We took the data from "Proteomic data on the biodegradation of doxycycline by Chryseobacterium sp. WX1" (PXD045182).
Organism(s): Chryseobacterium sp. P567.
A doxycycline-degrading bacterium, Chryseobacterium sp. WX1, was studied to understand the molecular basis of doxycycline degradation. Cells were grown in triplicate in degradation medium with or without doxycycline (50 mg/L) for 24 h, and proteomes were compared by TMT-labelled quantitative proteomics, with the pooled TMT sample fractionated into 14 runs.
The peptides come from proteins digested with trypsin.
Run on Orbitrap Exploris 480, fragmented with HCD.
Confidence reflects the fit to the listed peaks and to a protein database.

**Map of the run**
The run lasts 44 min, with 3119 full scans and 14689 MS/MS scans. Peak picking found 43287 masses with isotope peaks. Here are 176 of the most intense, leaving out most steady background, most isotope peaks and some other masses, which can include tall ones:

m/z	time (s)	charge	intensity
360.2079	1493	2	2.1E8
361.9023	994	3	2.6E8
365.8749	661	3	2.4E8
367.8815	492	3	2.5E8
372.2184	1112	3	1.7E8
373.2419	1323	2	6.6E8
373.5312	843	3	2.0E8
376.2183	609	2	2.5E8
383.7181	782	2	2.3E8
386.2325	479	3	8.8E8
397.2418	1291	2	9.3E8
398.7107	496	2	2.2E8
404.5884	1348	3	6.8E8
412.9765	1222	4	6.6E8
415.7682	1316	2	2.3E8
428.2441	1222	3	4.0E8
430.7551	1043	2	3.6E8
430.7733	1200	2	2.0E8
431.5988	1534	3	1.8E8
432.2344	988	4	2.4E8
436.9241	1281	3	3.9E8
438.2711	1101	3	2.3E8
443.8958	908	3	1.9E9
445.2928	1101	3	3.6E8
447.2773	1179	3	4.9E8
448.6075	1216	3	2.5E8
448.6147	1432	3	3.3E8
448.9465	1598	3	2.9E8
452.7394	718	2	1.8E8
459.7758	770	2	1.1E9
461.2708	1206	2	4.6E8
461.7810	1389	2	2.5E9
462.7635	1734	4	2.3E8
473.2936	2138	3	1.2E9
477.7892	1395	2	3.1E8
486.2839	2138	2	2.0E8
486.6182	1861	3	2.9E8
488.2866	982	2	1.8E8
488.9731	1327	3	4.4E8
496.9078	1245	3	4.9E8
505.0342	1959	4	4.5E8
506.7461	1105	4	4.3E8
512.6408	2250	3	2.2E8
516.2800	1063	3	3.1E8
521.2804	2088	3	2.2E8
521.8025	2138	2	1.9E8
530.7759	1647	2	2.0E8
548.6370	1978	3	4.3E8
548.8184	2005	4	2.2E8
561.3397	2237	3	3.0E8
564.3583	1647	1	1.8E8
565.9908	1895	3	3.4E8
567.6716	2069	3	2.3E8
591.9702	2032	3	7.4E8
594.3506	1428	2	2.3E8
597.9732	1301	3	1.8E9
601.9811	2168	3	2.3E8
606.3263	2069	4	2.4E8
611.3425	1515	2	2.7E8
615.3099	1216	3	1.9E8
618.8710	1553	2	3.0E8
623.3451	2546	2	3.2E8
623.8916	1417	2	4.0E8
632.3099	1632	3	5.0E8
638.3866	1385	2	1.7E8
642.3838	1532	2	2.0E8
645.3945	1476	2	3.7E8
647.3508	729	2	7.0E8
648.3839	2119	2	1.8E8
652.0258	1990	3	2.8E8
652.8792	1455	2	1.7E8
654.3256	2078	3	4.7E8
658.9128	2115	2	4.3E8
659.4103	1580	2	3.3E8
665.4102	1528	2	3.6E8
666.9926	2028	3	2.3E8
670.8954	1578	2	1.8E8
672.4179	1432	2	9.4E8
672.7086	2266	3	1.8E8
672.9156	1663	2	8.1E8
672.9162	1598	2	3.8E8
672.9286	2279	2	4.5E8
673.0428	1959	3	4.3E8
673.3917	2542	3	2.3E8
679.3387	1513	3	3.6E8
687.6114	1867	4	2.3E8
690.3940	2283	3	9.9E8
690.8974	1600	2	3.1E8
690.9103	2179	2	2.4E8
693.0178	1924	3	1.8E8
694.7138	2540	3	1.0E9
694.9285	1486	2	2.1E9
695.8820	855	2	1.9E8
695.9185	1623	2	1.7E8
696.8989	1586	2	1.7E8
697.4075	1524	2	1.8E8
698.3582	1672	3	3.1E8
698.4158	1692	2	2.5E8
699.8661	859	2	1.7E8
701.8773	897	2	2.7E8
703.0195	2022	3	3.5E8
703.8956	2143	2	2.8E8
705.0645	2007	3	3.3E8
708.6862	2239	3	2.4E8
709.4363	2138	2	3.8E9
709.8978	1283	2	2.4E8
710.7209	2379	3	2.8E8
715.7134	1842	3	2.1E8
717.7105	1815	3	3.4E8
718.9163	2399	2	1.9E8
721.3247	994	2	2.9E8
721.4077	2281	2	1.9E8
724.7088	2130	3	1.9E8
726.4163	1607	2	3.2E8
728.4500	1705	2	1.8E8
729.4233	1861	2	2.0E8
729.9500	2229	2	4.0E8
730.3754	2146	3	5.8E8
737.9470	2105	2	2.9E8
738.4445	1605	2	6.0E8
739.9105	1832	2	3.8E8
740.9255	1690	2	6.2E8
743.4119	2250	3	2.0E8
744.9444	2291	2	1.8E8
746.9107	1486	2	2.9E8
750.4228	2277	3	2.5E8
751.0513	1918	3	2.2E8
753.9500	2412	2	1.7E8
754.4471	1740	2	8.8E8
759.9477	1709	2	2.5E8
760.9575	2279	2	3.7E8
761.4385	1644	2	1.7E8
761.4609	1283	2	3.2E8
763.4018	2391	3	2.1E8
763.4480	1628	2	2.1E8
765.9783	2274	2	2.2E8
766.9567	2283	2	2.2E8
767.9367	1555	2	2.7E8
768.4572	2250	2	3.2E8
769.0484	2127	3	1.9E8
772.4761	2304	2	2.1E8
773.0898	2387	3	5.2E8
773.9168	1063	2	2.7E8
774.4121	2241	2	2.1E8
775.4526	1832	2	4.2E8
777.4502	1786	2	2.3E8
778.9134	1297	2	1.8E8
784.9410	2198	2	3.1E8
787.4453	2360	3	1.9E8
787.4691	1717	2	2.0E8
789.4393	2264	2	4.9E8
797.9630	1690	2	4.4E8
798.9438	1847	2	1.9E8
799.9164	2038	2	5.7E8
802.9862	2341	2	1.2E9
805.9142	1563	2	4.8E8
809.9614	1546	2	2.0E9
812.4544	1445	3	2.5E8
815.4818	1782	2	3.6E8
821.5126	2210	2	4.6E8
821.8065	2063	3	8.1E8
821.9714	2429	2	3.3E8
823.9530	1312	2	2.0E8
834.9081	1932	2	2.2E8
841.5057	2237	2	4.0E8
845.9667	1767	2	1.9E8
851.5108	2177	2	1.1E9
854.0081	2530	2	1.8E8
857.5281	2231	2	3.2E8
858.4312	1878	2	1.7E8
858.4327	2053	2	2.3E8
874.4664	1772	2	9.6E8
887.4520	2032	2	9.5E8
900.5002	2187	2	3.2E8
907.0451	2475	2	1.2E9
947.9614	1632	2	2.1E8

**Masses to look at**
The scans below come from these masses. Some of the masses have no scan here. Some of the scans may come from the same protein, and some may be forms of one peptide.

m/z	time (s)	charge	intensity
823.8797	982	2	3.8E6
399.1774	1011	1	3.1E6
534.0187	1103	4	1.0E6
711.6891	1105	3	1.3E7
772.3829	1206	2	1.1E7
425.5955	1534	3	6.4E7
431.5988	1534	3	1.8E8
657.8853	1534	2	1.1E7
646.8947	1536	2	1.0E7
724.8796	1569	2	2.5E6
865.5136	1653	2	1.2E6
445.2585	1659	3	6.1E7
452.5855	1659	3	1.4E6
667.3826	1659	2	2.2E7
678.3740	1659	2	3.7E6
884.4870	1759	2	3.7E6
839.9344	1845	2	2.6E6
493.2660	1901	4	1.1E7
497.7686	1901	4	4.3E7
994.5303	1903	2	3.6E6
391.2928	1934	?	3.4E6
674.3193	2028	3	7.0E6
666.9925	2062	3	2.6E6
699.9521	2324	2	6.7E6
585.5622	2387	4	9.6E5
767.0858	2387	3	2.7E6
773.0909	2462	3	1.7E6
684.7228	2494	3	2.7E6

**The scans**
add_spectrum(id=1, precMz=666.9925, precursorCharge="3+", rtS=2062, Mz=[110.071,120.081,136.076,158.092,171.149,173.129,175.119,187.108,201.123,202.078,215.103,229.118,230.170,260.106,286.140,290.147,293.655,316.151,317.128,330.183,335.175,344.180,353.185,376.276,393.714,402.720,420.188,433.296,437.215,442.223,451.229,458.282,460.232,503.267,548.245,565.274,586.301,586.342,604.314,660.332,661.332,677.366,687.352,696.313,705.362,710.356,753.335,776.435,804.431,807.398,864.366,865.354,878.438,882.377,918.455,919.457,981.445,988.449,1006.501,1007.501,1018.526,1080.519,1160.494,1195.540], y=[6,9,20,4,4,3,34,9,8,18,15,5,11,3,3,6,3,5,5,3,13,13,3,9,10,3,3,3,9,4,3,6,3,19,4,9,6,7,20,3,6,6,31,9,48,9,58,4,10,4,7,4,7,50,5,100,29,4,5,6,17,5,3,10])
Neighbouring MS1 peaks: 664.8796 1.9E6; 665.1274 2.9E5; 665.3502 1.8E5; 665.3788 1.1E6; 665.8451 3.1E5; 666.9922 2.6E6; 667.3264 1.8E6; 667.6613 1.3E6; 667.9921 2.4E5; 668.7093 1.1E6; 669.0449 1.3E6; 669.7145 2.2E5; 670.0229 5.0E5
Ions assigned: 175.119 (y1 +R), 290.147 (y2 +D), 437.215 (y3 +F), 565.274 (y4 +Q), 696.313 (y5 +M), 753.335 (y6 +G), 882.377 (y7 +E), 981.445 (y8 +V), 1080.519 (y9 +V), 1195.540 (y10 +D), 503.267 (b3 +(tmt)-GTD), 604.314 (b4 +T), 705.362 (b5 +T), 804.431 (b6 +V), 919.457 (b7 +D), 1018.526 (b8 +V), 158.092 (y1-NH3), 420.188 (y3-NH3), 548.245 (y4-NH3), 864.366 (y7-H2O), 865.354 (y7-NH3), 586.301 (b4-H2O), 687.352 (b5-H2O), 677.366 (a5), 776.435 (a6), 173.129 (TV-CO internal), 187.108 (VD-CO internal), 201.123 (TV internal), 215.103 (VD internal), 229.118 (VE internal), 260.106 (MQ internal), 286.140 (VEG internal), 316.151 (TVD internal), 317.128 (GMQ internal), 120.081 (imm F), 230.170 (intact tag)
Top hit: (tmt)-GTDTTVDVVEGMQFDR (99%)
Protein: Chaperonin GroEL (groL, A0A411DKB4, Chryseobacterium indologenes)

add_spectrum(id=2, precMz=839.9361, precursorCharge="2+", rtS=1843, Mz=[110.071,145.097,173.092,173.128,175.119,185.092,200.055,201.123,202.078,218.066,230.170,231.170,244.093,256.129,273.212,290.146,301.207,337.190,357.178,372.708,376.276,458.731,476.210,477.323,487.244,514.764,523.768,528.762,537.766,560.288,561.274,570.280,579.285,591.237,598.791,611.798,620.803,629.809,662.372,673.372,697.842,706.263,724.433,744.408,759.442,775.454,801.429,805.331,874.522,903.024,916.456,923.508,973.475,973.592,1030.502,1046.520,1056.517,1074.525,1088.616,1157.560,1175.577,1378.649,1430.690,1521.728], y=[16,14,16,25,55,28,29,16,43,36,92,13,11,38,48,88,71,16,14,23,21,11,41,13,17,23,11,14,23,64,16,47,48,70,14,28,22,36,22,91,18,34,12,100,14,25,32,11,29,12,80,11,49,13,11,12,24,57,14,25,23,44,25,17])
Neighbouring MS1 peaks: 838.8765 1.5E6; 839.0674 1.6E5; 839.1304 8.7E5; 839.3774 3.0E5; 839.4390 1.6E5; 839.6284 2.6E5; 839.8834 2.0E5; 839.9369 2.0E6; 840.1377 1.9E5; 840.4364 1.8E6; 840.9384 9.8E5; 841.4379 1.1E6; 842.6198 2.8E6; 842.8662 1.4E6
Ions assigned: 231.170 (y2 +VL), 560.288 (b3 +(tmt)-TND), 673.372 (b4 +I), 744.408 (b5 +A), 801.429 (b6 +G), 916.456 (b7 +D), 973.475 (b8 +G), 1074.525 (b9 +T), 1175.577 (b10 +T), 1056.517 (b9-H2O), 1157.560 (b10-H2O), 1430.690 (b13-H2O), 244.093 (AGD internal), 357.178 (DIAG internal), 230.170 (intact tag)
Top hit: (tmt)-TNDIAGDGTTTATVL (99%)
Protein: Chaperonin GroEL (groL, A0A411DKB4, Chryseobacterium indologenes)

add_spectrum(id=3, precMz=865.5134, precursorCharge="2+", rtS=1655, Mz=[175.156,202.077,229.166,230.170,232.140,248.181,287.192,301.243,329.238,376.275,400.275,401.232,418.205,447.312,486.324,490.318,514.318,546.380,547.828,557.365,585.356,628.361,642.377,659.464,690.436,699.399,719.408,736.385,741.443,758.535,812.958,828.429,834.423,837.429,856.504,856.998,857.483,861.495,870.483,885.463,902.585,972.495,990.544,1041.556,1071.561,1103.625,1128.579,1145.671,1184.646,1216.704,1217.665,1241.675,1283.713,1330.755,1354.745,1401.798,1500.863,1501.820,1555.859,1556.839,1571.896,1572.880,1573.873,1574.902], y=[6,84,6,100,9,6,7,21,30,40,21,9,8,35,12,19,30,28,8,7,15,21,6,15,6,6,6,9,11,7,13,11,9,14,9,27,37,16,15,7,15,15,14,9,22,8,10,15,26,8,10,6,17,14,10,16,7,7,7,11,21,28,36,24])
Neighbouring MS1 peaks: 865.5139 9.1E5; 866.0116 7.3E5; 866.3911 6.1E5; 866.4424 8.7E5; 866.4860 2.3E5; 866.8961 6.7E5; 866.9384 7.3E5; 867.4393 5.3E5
Ions assigned: 376.275 (y1 +K(tmt)), 447.312 (y2 +A), 546.380 (y3 +V), 659.464 (y4 +I), 758.535 (y5 +V), 902.585 (y7 +GS), 1145.671 (y10 +GGE), 1216.704 (y11 +A), 1330.755 (y12 +N), 1401.798 (y13 +A), 329.238 (b1 +(tmt)-V), 400.275 (b2 +A), 514.318 (b3 +N), 585.356 (b4 +A), 642.377 (b5 +G), 699.399 (b6 +G), 885.463 (b8 +EG), 972.495 (b9 +S), 1071.561 (b10 +V), 1184.646 (b11 +I), 1283.713 (b12 +V), 1354.745 (b13 +A), 301.243 (a1), 486.324 (a3), 557.365 (a4), 856.504 (precursor-H2O^2+), 856.998 (precursor-NH3^2+), 230.170 (intact tag)
Top hit: (tmt)-VANAGGEGSVIVAK(tmt) (99%)
Protein: Chaperonin GroEL (groL, A0A411DKB4, Chryseobacterium indologenes)

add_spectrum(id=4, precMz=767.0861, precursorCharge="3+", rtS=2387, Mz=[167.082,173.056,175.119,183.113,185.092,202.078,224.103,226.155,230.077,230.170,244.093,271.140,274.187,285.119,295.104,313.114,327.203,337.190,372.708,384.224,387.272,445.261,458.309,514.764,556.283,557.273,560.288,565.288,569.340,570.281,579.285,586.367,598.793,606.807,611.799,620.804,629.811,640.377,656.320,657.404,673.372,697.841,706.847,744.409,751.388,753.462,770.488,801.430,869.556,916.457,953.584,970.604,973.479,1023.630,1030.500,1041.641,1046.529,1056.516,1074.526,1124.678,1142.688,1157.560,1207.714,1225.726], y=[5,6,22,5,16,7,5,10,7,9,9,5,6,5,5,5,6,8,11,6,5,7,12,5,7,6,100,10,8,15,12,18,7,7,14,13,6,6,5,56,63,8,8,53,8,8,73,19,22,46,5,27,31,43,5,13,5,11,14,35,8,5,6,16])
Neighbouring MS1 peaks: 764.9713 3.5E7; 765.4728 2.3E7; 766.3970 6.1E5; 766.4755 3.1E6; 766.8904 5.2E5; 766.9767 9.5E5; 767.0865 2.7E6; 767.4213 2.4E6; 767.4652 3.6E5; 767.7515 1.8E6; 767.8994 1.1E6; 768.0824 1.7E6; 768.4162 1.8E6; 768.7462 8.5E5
Compared with scan 2, the neutral mass is about 620.38 Da heavier. Shared peaks include that scan's b3, b4, b5, b6, b7, b8 and b9.
Ions assigned: 175.119 (y1 +R), 274.187 (y2 +V), 387.272 (y3 +I), 458.309 (y4 +A), 586.367 (y5 +Q), 657.404 (y6 +A), 770.488 (y7 +L), 869.556 (y8 +V), 970.604 (y9 +T), 1041.641 (y10 +A), 1142.688 (y11 +T), 1225.726 (y12 +T(-h2o)), 445.261 (b2 +(tmt)-TN), 560.288 (b3 +D), 673.372 (b4 +I), 744.409 (b5 +A), 801.430 (b6 +G), 916.457 (b7 +D), 973.479 (b8 +G), 1074.526 (b9 +T), 1157.560 (b10 +T(-h2o)), 569.340 (y5-NH3), 640.377 (y6-NH3), 753.462 (y7-NH3), 953.584 (y9-NH3), 1023.630 (y10-H2O), 1124.678 (y11-H2O), 1207.714 (y12-H2O), 1056.516 (b9-H2O), 1046.529 (a9), 167.082 (TT(-h2o)-H2O internal), 173.056 (GD internal), 185.092 (TT(-h2o) internal), 230.077 (ND internal), 244.093 (AGD internal), 271.140 (AQA internal), 384.224 (LAQA internal), 230.170 (intact tag)
Top hit: (tmt)-TNDIAGDGTT(-h2o)TATVLAQAIVR (70%) / (tmt)-TNDIAGDGTTT(-h2o)ATVLAQAIVR (15%)
Protein: Chaperonin GroEL (groL, A0A411DKB4, Chryseobacterium indologenes)

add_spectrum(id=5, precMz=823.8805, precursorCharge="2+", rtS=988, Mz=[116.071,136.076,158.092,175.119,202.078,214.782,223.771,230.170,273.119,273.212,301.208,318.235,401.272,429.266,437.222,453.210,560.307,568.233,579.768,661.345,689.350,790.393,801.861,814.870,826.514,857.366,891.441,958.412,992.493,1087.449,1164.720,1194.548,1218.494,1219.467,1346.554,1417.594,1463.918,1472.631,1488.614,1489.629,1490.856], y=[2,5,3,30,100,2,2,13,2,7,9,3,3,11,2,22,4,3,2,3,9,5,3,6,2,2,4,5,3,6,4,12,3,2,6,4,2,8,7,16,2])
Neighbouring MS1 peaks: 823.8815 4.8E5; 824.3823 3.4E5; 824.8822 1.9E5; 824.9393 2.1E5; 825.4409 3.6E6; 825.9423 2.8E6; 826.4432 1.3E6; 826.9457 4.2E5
Ions assigned: 175.119 (y1 +R), 453.210 (y3 +YD), 568.233 (y4 +D), 857.366 (y7 +TTS), 958.412 (y8 +T), 1087.449 (y9 +E), 1218.494 (y10 +M), 1346.554 (y11 +Q), 301.208 (b1 +(tmt)-A), 429.266 (b2 +Q), 560.307 (b3 +M), 689.350 (b4 +E), 790.393 (b5 +T), 891.441 (b6 +T), 992.493 (b7 +T), 1194.548 (b9 +SD), 1472.631 (b11 +YD), 158.092 (y1-NH3), 273.119 (y2-NH3), 273.212 (a1), 401.272 (a2), 814.870 (precursor-H2O^2+), 136.076 (imm Y), 230.170 (intact tag)
Top hit: (tmt)-AQMETTTSDYDR (99%)
Protein: Chaperonin GroEL (groL, A0A411DKB4, Chryseobacterium indologenes)

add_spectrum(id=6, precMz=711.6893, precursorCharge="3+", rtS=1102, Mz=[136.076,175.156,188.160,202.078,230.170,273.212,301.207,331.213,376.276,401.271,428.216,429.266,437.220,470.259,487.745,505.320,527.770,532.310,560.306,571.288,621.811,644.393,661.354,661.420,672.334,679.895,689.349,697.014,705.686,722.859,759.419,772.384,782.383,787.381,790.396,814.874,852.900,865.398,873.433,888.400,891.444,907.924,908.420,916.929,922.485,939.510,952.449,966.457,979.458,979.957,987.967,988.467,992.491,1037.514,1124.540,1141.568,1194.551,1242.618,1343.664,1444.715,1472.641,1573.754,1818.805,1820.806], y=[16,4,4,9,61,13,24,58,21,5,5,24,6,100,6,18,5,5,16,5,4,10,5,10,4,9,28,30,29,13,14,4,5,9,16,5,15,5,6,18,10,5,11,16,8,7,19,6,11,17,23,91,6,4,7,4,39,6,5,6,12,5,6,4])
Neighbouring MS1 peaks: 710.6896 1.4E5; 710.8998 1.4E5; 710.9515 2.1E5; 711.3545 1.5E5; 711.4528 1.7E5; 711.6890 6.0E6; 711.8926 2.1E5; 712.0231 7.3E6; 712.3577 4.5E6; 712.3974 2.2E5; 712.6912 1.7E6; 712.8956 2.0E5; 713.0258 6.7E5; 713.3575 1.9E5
Compared with scan 5, the neutral mass is about 486.30 Da heavier. The peaks in common include scan 5's b2, b3, b4, b5, b6, b7, b9 and b11. Shifted by that mass: that scan's y1 to 661.420 (y3 here), y3 to 939.510 (y5 here), y7 to 1343.664 (y9 here), y8 to 1444.715 (y10 here), y9 to 1573.754 (y11 here).
Ions assigned: 376.276 (y1 +K(tmt)), 505.320 (y2 +E), 661.420 (y3 +R), 331.213 (y3^2+), 939.510 (y5 +YD), 470.259 (y5^2+), 527.770 (y6^2+ +D), 1141.568 (y7 +S), 571.288 (y7^2+), 1242.618 (y8 +T), 621.811 (y8^2+), 1343.664 (y9 +T), 672.334 (y9^2+), 1444.715 (y10 +T), 722.859 (y10^2+), 1573.754 (y11 +E), 787.381 (y11^2+), 852.900 (y12^2+ +M), 916.929 (y13^2+ +Q), 301.207 (b1 +(tmt)-A), 429.266 (b2 +Q), 560.306 (b3 +M), 689.349 (b4 +E), 790.396 (b5 +T), 891.444 (b6 +T), 992.491 (b7 +T), 1194.551 (b9 +SD), 1472.641 (b11 +YD), 814.874 (b12^2+ +R), 644.393 (y3-NH3), 759.419 (y4-NH3), 922.485 (y5-NH3), 1037.514 (y6-NH3), 1124.540 (y7-NH3), 907.924 (y13-H2O^2+), 908.420 (y13-NH3^2+), 772.384 (b5-H2O), 873.433 (b6-H2O), 273.212 (a1), 401.271 (a2), 532.310 (a3), 661.354 (a4), 705.686 (precursor-H2O^3+), 136.076 (imm Y), 230.170 (intact tag)
Top hit: (tmt)-AQMETTTSDYDREK(tmt) (99%)
Protein: Chaperonin GroEL (groL, A0A411DKB4, Chryseobacterium indologenes)

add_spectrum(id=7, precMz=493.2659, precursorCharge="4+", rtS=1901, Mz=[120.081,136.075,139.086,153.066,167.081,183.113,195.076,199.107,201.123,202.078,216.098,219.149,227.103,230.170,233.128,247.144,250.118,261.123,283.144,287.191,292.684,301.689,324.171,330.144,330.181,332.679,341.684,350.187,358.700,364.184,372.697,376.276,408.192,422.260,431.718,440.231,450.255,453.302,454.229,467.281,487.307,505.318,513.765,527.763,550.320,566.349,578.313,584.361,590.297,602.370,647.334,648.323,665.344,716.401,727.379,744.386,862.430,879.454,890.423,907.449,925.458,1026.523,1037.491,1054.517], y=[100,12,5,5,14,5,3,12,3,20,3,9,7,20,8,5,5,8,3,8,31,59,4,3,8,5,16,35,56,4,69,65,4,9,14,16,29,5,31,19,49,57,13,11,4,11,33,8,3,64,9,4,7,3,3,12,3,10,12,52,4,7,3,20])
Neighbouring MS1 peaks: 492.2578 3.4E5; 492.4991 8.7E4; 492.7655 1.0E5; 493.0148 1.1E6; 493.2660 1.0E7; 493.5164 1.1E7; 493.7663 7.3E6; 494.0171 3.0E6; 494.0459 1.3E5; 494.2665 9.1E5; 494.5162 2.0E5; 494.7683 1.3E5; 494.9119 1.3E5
Ions assigned: -
Top hit: none found

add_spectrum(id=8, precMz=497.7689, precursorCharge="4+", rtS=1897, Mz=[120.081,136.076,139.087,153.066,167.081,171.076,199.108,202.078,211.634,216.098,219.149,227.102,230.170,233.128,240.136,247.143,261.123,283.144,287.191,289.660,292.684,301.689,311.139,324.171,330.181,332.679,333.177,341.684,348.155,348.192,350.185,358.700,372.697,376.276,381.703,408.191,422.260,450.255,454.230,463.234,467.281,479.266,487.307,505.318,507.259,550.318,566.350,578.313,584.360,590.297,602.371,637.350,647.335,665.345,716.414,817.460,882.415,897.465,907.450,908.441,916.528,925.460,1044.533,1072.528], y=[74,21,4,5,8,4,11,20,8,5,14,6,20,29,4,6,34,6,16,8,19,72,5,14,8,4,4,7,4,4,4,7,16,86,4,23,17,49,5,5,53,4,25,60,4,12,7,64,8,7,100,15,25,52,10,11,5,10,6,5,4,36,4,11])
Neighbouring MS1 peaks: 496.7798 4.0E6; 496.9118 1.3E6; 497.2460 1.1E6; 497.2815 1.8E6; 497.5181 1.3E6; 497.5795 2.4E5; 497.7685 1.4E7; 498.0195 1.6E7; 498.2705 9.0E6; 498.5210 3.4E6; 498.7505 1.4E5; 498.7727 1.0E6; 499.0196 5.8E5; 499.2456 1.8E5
Ions assigned: 376.276 (y1 +K(tmt)), 505.318 (y2 +E), 602.371 (y3 +P), 301.689 (y3^2+), 716.414 (y4 +N), 817.460 (y5 +T), 916.528 (y6 +V), 287.191 (b1 +(tmt)-G), 450.255 (b2 +Y), 578.313 (b3 +Q), 665.345 (b4 +S), 925.460 (b6 +PY), 1072.528 (b7 +F), 487.307 (y2-H2O), 584.360 (y3-H2O), 292.684 (y3-H2O^2+), 647.335 (b4-H2O), 907.450 (b6-H2O), 908.441 (b6-NH3), 422.260 (a2), 550.318 (a3), 637.350 (a4), 897.465 (a6), 1044.533 (a7), 199.108 (PE-CO internal), 216.098 (QS internal), 219.149 (FV-CO internal), 227.102 (PE internal), 233.128 (PY-CO internal), 247.143 (FV internal), 261.123 (PY internal), 283.144 (YF-CO internal), 311.139 (YF internal), 330.181 (FVT-H2O internal), 348.155 (SPY internal), 348.192 (FVT internal), 408.191 (PYF internal), 507.259 (PYFV internal), 120.081 (imm F), 136.076 (imm Y), 230.170 (intact tag)
Top hit: (tmt)-GYQSPYFVTNPEK(tmt) (99%)
Protein: Chaperonin GroEL (groL, A0A411DKB4, Chryseobacterium indologenes)

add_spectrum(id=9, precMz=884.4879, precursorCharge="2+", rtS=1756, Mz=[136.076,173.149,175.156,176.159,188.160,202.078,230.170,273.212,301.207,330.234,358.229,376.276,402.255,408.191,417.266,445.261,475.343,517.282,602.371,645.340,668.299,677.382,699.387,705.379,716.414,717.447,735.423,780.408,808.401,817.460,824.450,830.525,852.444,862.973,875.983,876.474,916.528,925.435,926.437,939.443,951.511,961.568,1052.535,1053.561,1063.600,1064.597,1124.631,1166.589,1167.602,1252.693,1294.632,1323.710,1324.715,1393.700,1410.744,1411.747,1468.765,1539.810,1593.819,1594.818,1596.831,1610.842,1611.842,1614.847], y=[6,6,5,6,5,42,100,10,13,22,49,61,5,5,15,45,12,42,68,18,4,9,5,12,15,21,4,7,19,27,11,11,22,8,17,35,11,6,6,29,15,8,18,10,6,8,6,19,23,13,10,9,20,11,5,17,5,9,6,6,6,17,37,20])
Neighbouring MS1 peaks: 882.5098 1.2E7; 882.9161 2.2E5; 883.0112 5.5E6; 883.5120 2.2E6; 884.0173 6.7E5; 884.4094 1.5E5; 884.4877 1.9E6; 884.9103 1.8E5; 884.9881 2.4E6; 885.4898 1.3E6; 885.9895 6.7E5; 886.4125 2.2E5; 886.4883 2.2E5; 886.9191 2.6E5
Relative to scan 8, the neutral mass is about 220.09 Da lighter. Shared peaks include scan 8's y1, y3, y4, y5 and y6. Moved by the same mass: scan 8's b3 to 358.229 (b1 here), b4 to 445.261 (b2 here), b6 to 705.379 (b4 here), b7 to 852.444 (b5 here).
Ions assigned: 376.276 (y1 +K(tmt)), 602.371 (y3 +PE), 716.414 (y4 +N), 817.460 (y5 +T), 916.528 (y6 +V), 1063.600 (y7 +F), 1323.710 (y9 +PY), 1410.744 (y10 +S), 358.229 (b1 +(tmt)-Q), 445.261 (b2 +S), 705.379 (b4 +PY), 852.444 (b5 +F), 951.511 (b6 +V), 699.387 (y4-NH3), 330.234 (a1), 417.266 (a2), 677.382 (a4), 824.450 (a5), 408.191 (PYF internal), 136.076 (imm Y), 230.170 (intact tag), 1064.597 (y7 isotope)
Top hit: (tmt)-QSPYFVTNPEK(tmt) (99%)
Protein: Chaperonin GroEL (groL, A0A411DKB4, Chryseobacterium indologenes)

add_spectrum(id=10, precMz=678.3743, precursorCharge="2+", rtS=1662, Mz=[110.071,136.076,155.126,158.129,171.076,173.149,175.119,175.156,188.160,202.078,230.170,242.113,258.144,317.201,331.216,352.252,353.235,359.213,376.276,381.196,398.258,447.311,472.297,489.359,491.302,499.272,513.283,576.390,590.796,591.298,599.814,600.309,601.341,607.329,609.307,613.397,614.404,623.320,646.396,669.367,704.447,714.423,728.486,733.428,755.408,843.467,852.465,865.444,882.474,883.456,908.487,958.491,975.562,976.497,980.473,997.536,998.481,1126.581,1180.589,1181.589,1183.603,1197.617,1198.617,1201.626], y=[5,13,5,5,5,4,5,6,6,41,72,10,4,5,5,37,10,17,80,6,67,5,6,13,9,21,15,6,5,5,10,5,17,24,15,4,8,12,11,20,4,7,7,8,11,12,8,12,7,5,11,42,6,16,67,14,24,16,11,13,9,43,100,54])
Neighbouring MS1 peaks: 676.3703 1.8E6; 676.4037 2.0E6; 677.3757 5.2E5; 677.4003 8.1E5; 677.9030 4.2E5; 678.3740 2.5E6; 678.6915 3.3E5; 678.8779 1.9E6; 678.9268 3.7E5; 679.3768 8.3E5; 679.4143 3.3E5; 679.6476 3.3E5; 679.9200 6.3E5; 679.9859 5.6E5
Ions assigned: 376.276 (y1 +K(tmt)), 491.302 (y2 +D), 733.428 (y4 +LE), 997.536 (y6 +IE(na)), 499.272 (y6^2+), 359.213 (b1 +(tmt)-E), 472.297 (b2 +I), 623.320 (b3 +E(na)), 865.444 (b5 +LE), 980.473 (b6 +D), 331.216 (a1), 669.367 (precursor-H2O^2+), 230.170 (intact tag)
Top hit: (tmt)-EIELEDK(tmt) and a sodium ion in place of a proton (+21.982 Da), position not fixed by the fragments (90%)
Protein: Chaperonin GroEL (groL, A0A411DKB4, Chryseobacterium indologenes)

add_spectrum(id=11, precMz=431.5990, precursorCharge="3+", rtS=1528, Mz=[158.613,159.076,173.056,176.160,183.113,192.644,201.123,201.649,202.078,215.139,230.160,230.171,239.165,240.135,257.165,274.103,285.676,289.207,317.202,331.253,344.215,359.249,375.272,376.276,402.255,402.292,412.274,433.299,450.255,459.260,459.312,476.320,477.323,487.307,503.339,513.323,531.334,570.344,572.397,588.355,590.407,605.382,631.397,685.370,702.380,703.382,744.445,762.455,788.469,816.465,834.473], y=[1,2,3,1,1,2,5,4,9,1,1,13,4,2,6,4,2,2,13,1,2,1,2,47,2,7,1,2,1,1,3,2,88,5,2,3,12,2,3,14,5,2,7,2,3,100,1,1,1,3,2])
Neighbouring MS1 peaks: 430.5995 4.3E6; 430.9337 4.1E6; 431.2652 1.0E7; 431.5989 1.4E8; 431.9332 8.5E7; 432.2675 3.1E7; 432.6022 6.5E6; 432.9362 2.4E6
Ions assigned: 376.276 (y1 +K(tmt)), 477.323 (y2 +T), 239.165 (y2^2+), 590.407 (y3 +I), 762.455 (y5 +GD), 317.202 (b1 +(tmt)-S), 531.334 (b3 +IT), 588.355 (b4 +G), 703.382 (b5 +D), 816.465 (b6 +I), 359.249 (y1-NH3), 459.312 (y2-H2O), 230.160 (y2-H2O^2+), 572.397 (y3-H2O), 344.215 (y4-H2O^2+), 744.445 (y5-H2O), 412.274 (b2-H2O), 513.323 (b3-H2O), 570.344 (b4-H2O), 685.370 (b5-H2O), 289.207 (a1), 402.292 (a2), 503.339 (a3), 788.469 (a6), 159.076 (TG internal), 173.056 (GD internal), 215.139 (IT internal), 274.103 (TGD internal), 230.171 (intact tag)
Top hit: (tmt)-SITGDITK(tmt) (99%)
Protein: Large ribosomal subunit protein uL15 (rplO, A0A1Z3W7E7, Chryseobacterium indologenes)

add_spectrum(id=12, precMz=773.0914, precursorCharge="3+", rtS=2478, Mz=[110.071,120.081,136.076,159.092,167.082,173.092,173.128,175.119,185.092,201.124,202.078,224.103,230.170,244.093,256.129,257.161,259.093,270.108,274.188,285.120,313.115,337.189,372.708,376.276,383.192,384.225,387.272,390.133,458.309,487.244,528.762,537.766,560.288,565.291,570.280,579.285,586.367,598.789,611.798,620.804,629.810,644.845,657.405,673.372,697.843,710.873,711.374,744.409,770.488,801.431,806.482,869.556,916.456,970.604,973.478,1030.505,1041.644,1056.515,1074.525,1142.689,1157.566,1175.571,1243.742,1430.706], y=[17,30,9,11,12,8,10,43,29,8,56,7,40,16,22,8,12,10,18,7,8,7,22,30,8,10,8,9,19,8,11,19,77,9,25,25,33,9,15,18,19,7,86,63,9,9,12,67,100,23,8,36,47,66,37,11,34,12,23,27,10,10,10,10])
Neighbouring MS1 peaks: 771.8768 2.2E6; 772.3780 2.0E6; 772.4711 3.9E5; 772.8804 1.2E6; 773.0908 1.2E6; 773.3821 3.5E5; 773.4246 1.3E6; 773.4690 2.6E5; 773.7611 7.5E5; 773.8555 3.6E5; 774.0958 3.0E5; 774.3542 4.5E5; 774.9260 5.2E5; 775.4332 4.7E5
Against scan 2, this peptide measures about 638.39 Da heavier. Shared peaks include that scan's b3, b4, b5, b6, b7, b8, b9 and b10. Moved by the same mass: scan 2's y2 to 869.556 (y8 here).
Ions assigned: 175.119 (y1 +R), 274.188 (y2 +V), 387.272 (y3 +I), 458.309 (y4 +A), 586.367 (y5 +Q), 657.405 (y6 +A), 770.488 (y7 +L), 869.556 (y8 +V), 970.604 (y9 +T), 1041.644 (y10 +A), 1142.689 (y11 +T), 1243.742 (y12 +T), 560.288 (b3 +(tmt)-TND), 673.372 (b4 +I), 744.409 (b5 +A), 801.431 (b6 +G), 916.456 (b7 +D), 973.478 (b8 +G), 1074.525 (b9 +T), 1175.571 (b10 +T), 257.161 (y2-NH3), 1056.515 (b9-H2O), 1157.566 (b10-H2O), 1430.706 (b13-H2O), 173.092 (TA internal), 173.128 (TV-CO internal), 201.124 (TV internal), 244.093 (AGD internal), 384.225 (LAQA internal), 230.170 (intact tag)
Top hit: (tmt)-TNDIAGDGTTTATVLAQAIVR (99%)
Protein: Chaperonin GroEL (groL, A0A411DKB4, Chryseobacterium indologenes)

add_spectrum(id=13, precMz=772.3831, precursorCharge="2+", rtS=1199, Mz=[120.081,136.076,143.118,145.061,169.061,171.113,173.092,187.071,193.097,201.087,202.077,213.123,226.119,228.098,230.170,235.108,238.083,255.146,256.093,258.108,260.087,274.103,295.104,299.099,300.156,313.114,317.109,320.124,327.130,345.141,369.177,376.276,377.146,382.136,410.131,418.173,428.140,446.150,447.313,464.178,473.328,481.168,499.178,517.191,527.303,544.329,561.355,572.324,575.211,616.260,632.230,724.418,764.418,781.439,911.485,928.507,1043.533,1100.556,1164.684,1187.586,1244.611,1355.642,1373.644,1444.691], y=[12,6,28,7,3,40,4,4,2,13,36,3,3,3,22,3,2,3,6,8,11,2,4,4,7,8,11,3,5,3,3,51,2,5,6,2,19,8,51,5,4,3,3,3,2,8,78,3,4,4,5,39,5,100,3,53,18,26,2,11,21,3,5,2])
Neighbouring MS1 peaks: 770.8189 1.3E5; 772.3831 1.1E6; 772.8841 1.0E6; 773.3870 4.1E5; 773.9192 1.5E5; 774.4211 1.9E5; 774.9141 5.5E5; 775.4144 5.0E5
Ions assigned: 376.276 (y1 +K(tmt)), 447.313 (y2 +A), 561.355 (y3 +N), 724.418 (y4 +Y), 781.439 (y5 +G), 928.507 (y6 +F), 1043.533 (y7 +D), 1100.556 (y8 +G), 1187.586 (y9 +S), 1244.611 (y10 +G), 1373.644 (y11 +E), 1444.691 (y12 +A), 171.113 (b2 +VA), 300.156 (b3 +E), 616.260 (b7), 544.329 (y3-NH3), 764.418 (y5-NH3), 911.485 (y6-NH3), 1355.642 (y11-H2O), 143.118 (a2), 145.061 (GS internal), 169.061 (EG-H2O internal), 173.092 (AE-CO internal), 187.071 (EG internal), 201.087 (AE internal), 256.093 (EGS-H2O internal), 258.108 (AEG internal), 260.087 (SGD internal), 274.103 (EGS internal), 317.109 (GSGD internal), 320.124 (GDF internal), 345.141 (AEGS internal), 377.146 (GDFG internal), 120.081 (imm F), 136.076 (imm Y), 230.170 (intact tag)
Top hit: VAEGSGDFGYNAK(tmt) (99%)
Protein: Chaperonin GroEL (groL, A0A411DKB4, Chryseobacterium indologenes)

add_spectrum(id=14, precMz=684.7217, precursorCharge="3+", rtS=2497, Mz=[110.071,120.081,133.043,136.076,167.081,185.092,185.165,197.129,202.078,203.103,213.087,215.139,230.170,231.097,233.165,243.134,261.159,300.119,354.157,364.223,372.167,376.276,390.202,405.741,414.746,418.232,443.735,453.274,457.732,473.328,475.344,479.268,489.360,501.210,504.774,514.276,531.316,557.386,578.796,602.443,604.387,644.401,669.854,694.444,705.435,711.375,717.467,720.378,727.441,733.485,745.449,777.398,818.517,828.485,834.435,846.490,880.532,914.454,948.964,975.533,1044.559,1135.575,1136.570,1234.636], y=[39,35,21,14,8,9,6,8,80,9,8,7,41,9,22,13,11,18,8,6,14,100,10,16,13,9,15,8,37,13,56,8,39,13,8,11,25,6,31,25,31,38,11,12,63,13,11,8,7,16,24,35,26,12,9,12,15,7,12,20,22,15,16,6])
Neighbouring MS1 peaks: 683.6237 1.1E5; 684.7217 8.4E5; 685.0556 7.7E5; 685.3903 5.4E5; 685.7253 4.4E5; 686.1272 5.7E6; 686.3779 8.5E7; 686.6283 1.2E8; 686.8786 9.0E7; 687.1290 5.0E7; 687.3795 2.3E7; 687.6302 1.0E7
Ions assigned: 376.276 (y1 +K(tmt)), 475.344 (y2 +V), 604.387 (y3 +E), 705.435 (y4 +T), 818.517 (y5 +I), 418.232 (b2 +(tmt)-GM), 531.316 (b3 +L), 644.401 (b4 +L), 745.449 (b5 +T), 846.490 (b6 +T), 975.533 (b7 +E), 1135.575 (b8 +C(cam)), 1234.636 (b9 +V), 727.441 (b5-H2O), 828.485 (b6-H2O), 133.043 (imm C(cam)), 230.170 (intact tag), 1136.570 (b8 isotope)
Top hit: (tmt)-GMLLTTEC(cam)VITEVK(tmt) (99%)
Protein: Chaperonin GroEL (groL, A0A411DKB4, Chryseobacterium indologenes)

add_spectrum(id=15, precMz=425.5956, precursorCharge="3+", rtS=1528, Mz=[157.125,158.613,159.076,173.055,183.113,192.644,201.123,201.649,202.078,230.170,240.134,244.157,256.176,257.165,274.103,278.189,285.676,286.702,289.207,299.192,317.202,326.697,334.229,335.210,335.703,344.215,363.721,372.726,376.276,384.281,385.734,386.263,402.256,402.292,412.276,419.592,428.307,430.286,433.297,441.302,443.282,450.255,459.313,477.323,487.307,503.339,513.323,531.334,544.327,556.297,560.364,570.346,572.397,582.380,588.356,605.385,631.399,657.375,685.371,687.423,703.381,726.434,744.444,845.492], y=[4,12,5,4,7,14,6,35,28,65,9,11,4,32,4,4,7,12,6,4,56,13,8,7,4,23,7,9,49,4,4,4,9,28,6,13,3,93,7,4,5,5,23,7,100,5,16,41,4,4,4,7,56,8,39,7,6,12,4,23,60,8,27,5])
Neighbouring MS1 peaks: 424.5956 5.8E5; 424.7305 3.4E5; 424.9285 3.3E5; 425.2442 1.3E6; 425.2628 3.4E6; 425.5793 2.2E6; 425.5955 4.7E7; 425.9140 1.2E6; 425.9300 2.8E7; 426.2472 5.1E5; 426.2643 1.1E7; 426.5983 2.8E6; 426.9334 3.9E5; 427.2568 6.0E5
Relative to scan 11, the neutral mass is about 18.01 Da lighter. Shared peaks include scan 11's b1, b3, b4, b5 and y1. Shifted by that mass: that scan's y2 to 459.313, y3 to 572.397, y5 to 744.444.
Ions assigned: 376.276 (y1 +K(tmt)), 459.313 (y2 +T(-h2o)), 572.397 (y3 +I), 286.702 (y3^2+), 687.423 (y4 +D), 344.215 (y4^2+), 744.444 (y5 +G), 372.726 (y5^2+), 845.492 (y6 +T), 317.202 (b1 +(tmt)-S), 430.286 (b2 +I), 531.334 (b3 +T), 588.356 (b4 +G), 703.381 (b5 +D), 441.302 (y2-H2O), 278.189 (y3-NH3^2+), 335.210 (y4-H2O^2+), 335.703 (y4-NH3^2+), 726.434 (y5-H2O), 363.721 (y5-H2O^2+), 412.276 (b2-H2O), 513.323 (b3-H2O), 570.346 (b4-H2O), 685.371 (b5-H2O), 289.207 (a1), 402.292 (a2), 503.339 (a3), 560.364 (a4), 419.592 (precursor-H2O^3+), 159.076 (TG internal), 173.055 (GD internal), 274.103 (TGD internal), 230.170 (intact tag)
Top hit: (tmt)-SITGDIT(-h2o)K(tmt) (90%)
Protein: Large ribosomal subunit protein uL15 (rplO, A0A1Z3W7E7, Chryseobacterium indologenes)

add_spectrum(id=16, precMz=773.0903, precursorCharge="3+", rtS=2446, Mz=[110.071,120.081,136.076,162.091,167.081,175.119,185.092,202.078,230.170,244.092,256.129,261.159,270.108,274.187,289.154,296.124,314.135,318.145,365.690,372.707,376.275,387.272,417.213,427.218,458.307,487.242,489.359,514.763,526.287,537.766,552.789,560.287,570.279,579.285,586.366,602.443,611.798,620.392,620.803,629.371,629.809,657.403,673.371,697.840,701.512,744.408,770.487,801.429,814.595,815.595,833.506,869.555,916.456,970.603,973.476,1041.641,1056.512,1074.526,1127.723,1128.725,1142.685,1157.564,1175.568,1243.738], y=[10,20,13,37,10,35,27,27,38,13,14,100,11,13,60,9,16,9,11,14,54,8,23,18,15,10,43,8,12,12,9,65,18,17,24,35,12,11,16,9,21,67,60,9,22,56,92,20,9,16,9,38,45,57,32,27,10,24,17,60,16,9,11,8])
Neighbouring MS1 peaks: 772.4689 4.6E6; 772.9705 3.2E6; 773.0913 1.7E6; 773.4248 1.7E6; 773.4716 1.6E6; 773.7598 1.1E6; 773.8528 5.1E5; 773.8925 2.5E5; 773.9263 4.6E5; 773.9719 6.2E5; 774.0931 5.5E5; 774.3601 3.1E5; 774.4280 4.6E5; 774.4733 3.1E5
The same precursor as scan 12. The peaks in common include scan 12's y5, y6, y7, y8, y9, y10, y11 and y12.
Ions assigned: 175.119 (y1 +R), 274.187 (y2 +V), 387.272 (y3 +I), 458.307 (y4 +A), 586.366 (y5 +Q), 657.403 (y6 +A), 770.487 (y7 +L), 869.555 (y8 +V), 970.603 (y9 +T), 1041.641 (y10 +A), 1142.685 (y11 +T), 1243.738 (y12 +T), 560.287 (b3 +(tmt)-TND), 673.371 (b4 +I), 744.408 (b5 +A), 801.429 (b6 +G), 916.456 (b7 +D), 973.476 (b8 +G), 1074.526 (b9 +T), 1175.568 (b10 +T), 1056.512 (b9-H2O), 1157.564 (b10-H2O), 244.092 (AGD internal), 230.170 (intact tag)
Top hit: (tmt)-TNDIAGDGTTTATVLAQAIVR (99%)
Protein: Chaperonin GroEL (groL, A0A411DKB4, Chryseobacterium indologenes)

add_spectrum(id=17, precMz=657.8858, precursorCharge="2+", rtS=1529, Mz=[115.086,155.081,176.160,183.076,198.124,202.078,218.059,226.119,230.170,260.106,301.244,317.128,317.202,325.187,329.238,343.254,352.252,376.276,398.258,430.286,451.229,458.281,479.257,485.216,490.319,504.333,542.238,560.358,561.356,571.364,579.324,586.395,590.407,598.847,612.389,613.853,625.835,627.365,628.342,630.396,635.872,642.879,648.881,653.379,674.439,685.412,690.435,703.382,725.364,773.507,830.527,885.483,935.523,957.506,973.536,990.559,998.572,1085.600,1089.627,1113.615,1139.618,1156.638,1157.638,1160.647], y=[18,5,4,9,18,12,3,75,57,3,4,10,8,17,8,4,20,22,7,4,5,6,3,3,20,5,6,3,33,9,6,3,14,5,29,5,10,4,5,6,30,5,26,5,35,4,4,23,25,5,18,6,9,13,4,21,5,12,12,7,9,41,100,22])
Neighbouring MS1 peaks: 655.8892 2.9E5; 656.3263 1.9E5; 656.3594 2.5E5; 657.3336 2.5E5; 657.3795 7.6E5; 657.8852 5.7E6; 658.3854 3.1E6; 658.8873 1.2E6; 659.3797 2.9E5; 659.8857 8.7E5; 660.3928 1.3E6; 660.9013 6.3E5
Ions assigned: 376.276 (y1 +K(tmt)), 590.407 (y3 +IT), 885.483 (y6 +TGD(na)), 998.572 (y7 +I), 317.202 (b1 +(tmt)-S), 430.286 (b2 +I), 725.364 (b5 +TGD(na)), 648.881 (precursor-H2O^2+), 230.170 (intact tag)
Top hit: (tmt)-SITGDITK(tmt) plus a sodium ion in place of a proton (+21.982 Da), site not determined (40%)
Protein: Large ribosomal subunit protein uL15 (rplO, A0A1Z3W7E7, Chryseobacterium indologenes), if the peptide is right

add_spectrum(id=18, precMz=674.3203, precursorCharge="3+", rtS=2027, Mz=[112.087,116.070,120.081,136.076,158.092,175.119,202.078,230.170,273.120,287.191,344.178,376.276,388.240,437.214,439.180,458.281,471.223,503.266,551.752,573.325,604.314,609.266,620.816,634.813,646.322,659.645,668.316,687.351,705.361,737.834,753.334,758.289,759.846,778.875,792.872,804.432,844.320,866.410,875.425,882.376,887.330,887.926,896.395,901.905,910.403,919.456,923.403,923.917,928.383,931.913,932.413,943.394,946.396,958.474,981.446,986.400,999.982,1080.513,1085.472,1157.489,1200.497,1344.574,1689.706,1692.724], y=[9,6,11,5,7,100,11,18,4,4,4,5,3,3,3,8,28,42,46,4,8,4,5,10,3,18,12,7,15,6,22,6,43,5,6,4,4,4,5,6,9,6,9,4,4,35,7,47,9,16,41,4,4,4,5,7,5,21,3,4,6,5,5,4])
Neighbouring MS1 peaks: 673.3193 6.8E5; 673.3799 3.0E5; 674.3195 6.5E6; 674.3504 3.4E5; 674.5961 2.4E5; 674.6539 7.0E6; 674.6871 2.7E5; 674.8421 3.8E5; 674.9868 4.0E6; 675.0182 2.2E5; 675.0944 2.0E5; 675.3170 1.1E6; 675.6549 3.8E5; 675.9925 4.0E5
Compared with scan 1, the neutral mass is about 21.98 Da heavier. Shared peaks include that scan's b5, b6, y1, y3, y6, y7, y8 and y9.
Ions assigned: 175.119 (y1 +R), 437.214 (y3 +FD), 753.334 (y6 +GMQ), 882.376 (y7 +E), 981.446 (y8 +V), 1080.513 (y9 +V), 609.266 (y10^2+ +D(na)), 759.846 (y13^2+ +TTV), 287.191 (b1 +(tmt)-G), 388.240 (b2 +T), 503.266 (b3 +D), 604.314 (b4 +T), 705.361 (b5 +T), 804.432 (b6 +V), 158.092 (y1-NH3), 273.120 (y2-NH3), 1200.497 (y10-NH3), 687.351 (b5-H2O), 668.316 (precursor-H2O^3+), 439.180 (TTVD(na) internal), 112.087 (imm R-NH3), 120.081 (imm F), 230.170 (intact tag)
Top hit: (tmt)-GTDTTVDVVEGMQFDR plus a sodium ion in place of a proton (+21.982 Da), site not determined (90%)
Protein: Chaperonin GroEL (groL, A0A411DKB4, Chryseobacterium indologenes)

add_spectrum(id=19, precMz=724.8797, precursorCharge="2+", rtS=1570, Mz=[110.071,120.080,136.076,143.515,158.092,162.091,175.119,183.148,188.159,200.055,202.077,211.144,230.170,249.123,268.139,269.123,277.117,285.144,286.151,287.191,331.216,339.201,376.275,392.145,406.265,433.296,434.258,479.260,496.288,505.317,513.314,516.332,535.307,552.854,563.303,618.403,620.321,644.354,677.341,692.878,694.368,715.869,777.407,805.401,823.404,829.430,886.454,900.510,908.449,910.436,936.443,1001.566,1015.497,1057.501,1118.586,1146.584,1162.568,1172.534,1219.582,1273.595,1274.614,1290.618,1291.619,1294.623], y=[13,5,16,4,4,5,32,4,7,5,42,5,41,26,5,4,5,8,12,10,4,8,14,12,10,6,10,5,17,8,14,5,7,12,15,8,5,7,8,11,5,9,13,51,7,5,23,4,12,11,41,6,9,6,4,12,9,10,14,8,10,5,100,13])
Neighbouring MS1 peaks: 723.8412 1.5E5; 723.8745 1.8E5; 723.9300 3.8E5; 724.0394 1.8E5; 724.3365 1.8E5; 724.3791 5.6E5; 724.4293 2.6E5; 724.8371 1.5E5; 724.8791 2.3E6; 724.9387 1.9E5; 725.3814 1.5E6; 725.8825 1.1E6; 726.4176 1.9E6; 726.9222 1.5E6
Ions assigned: 175.119 (y1 +R), 513.314 (y4 +PLQ), 644.354 (y5 +M), 829.430 (y7 +GQ), 886.454 (y8 +G), 1015.497 (y9 +E), 1162.568 (y10 +F), 287.191 (b1 +(tmt)-G), 434.258 (b2 +F), 563.303 (b3 +E), 620.321 (b4 +G), 677.341 (b5 +G), 805.401 (b6 +Q), 936.443 (b7 +M), 1146.584 (b9 +PL), 158.092 (y1-NH3), 286.151 (y2-NH3), 496.288 (y4-NH3), 406.265 (a2), 535.307 (a3), 777.407 (a6), 908.449 (a7), 1118.586 (a9), 715.869 (precursor-H2O^2+), 339.201 (PLQ internal), 120.080 (imm F), 230.170 (intact tag)
Top hit: (tmt)-GFEGGQMPLQR (99%)
Protein: Large ribosomal subunit protein uL15 (rplO, A0A1Z3W7E7, Chryseobacterium indologenes)

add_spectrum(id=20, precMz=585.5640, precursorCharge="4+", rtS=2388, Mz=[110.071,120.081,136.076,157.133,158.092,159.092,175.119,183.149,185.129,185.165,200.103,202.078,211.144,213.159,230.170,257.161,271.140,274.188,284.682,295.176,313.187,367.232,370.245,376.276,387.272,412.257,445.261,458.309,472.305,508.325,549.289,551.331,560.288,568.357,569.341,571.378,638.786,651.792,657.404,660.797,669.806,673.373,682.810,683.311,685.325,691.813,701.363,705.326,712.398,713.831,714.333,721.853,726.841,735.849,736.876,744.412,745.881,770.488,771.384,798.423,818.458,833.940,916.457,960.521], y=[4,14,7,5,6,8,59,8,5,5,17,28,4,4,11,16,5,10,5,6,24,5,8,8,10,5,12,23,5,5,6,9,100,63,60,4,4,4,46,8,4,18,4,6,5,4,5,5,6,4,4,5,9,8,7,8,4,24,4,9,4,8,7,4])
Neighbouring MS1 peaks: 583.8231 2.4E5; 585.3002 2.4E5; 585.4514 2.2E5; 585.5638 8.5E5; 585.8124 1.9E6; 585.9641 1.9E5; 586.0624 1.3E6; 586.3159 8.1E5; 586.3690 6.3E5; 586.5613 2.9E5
Ions assigned: -
Top hit: unassigned

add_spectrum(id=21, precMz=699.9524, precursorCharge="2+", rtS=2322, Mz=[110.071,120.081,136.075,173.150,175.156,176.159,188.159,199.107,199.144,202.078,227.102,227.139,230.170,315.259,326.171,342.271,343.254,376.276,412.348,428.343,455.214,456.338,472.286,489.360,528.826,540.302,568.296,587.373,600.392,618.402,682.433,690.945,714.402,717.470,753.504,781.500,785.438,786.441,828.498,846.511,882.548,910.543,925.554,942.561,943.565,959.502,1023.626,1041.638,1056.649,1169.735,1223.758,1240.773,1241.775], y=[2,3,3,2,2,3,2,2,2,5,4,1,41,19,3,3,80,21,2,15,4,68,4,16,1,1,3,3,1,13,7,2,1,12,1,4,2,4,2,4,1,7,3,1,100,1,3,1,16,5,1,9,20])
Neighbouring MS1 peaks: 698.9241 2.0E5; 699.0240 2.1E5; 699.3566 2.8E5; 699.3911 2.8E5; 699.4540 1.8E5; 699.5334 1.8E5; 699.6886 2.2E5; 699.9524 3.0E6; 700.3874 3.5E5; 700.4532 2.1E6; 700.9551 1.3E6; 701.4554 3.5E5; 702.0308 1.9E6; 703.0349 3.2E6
Ions assigned: 376.276 (y1 +K(tmt)), 489.360 (y2 +L), 618.402 (y3 +E), 717.470 (y4 +V), 846.511 (y5 +E), 943.565 (y6 +P), 472.286 (y6^2+), 1056.649 (y7 +I), 528.826 (y7^2+), 343.254 (b1 +(tmt)-L), 456.338 (b2 +I), 682.433 (b4 +PE), 781.500 (b5 +V), 910.543 (b6 +E), 1023.626 (b7 +L), 600.392 (y3-H2O), 828.498 (y5-H2O), 925.554 (y6-H2O), 315.259 (a1), 428.343 (a2), 753.504 (a5), 882.548 (a6), 690.945 (precursor-H2O^2+), 199.107 (PE-CO internal), 227.102 (PE internal), 326.171 (PEV internal), 455.214 (PEVE internal), 568.296 (PEVEL internal), 230.170 (intact tag)
Top hit: (tmt)-LIPEVELK(tmt) (99%)
Protein: Uncharacterized protein (EU348_10980, A0A411DMV0, Chryseobacterium indologenes)

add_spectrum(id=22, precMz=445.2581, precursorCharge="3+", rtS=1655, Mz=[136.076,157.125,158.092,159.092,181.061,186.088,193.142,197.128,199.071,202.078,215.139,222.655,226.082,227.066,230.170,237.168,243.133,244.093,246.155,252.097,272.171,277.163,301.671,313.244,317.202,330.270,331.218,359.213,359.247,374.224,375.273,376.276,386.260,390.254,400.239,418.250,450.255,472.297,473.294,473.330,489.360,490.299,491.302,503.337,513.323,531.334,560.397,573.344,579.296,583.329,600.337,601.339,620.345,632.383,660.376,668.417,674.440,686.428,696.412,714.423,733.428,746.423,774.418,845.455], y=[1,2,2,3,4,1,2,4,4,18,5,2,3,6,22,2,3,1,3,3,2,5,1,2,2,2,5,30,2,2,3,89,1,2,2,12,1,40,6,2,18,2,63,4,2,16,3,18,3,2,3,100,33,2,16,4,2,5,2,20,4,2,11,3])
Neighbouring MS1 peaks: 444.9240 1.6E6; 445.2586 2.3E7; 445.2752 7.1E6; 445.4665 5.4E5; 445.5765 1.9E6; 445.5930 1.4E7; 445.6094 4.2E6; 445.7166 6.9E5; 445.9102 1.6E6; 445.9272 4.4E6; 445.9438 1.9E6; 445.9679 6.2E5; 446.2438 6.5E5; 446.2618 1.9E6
Relative to scan 10, the neutral mass is about 21.98 Da lighter. The peaks in common include scan 10's b1, b2, y1, y2 and y4. Moved by the same mass: that scan's b3 to 601.339.
Ions assigned: 376.276 (y1 +K(tmt)), 491.302 (y2 +D), 246.155 (y2^2+), 620.345 (y3 +E), 733.428 (y4 +L), 359.213 (b1 +(tmt)-E), 472.297 (b2 +I), 601.339 (b3 +E), 714.423 (b4 +L), 359.247 (y1-NH3), 473.294 (y2-H2O), 301.671 (y3-H2O^2+), 583.329 (b3-H2O), 696.412 (b4-H2O), 331.218 (a1), 573.344 (a3), 686.428 (a4), 215.139 (IE-CO internal), 243.133 (IE internal), 230.170 (intact tag)
Top hit: (tmt)-EIELEDK(tmt) (98%)
Protein: Chaperonin GroEL (groL, A0A411DKB4, Chryseobacterium indologenes)

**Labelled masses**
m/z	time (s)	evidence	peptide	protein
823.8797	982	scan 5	(tmt)-AQMETTTSDYDR	groL
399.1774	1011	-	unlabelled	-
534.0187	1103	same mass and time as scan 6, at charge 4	(tmt)-AQMETTTSDYDREK(tmt)	groL
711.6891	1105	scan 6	(tmt)-AQMETTTSDYDREK(tmt)	groL
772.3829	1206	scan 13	VAEGSGDFGYNAK(tmt)	groL
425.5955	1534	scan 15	(tmt)-SITGDIT(-h2o)K(tmt)	rplO
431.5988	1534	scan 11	(tmt)-SITGDITK(tmt)	rplO
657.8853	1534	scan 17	(tmt)-SITGDITK(tmt) + a sodium ion in place of a proton (+21.982 Da) (site open) (only a guess)	rplO, if the peptide is right
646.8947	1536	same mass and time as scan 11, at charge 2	(tmt)-SITGDITK(tmt)	rplO
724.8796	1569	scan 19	(tmt)-GFEGGQMPLQR	rplO
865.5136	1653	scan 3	(tmt)-VANAGGEGSVIVAK(tmt)	groL
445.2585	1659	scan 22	(tmt)-EIELEDK(tmt)	groL
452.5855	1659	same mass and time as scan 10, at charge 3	(tmt)-EIELEDK(tmt) with a sodium ion in place of a proton (+21.982 Da) (unlocalised)	groL
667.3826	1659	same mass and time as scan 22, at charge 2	(tmt)-EIELEDK(tmt)	groL
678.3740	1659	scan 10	(tmt)-EIELEDK(tmt) and a sodium ion in place of a proton (+21.982 Da), position not fixed by the fragments	groL
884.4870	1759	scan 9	(tmt)-QSPYFVTNPEK(tmt)	groL
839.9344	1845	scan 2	(tmt)-TNDIAGDGTTTATVL	groL
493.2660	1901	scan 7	unlabelled	-
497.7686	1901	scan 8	(tmt)-GYQSPYFVTNPEK(tmt)	groL
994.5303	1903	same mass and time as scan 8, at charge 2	(tmt)-GYQSPYFVTNPEK(tmt)	groL
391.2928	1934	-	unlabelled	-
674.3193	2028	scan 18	(tmt)-GTDTTVDVVEGMQFDR and a sodium ion in place of a proton (+21.982 Da), position not fixed by the fragments	groL
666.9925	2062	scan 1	(tmt)-GTDTTVDVVEGMQFDR	groL
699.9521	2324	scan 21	(tmt)-LIPEVELK(tmt)	Uncharacterized protein (A0A411DMV0)
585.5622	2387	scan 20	unlabelled	-
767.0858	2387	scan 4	(tmt)-TNDIAGDGTT(-h2o)TATVLAQAIVR (site uncertain)	groL
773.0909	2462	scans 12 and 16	(tmt)-TNDIAGDGTTTATVLAQAIVR	groL
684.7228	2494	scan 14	(tmt)-GMLLTTEC(cam)VITEVK(tmt)	groL

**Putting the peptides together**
- Scans 1, 2, 3, 4, 5, 6, 8, 9, 10, 12, 13, 14, 16, 18 and 22: 11 peptides of Chaperonin GroEL (groL, A0A411DKB4, Chryseobacterium indologenes). These scans cover residues 58-64, 80-100, 182-210, 351-364, 455-481 and 512-525 of its 541 residues.
- Scans 11, 15 and 19: 2 peptides of Large ribosomal subunit protein uL15 (rplO, A0A1Z3W7E7, Chryseobacterium indologenes). These scans cover residues 49-59 and 90-97 of its 149 residues. Scan 17 may belong here too.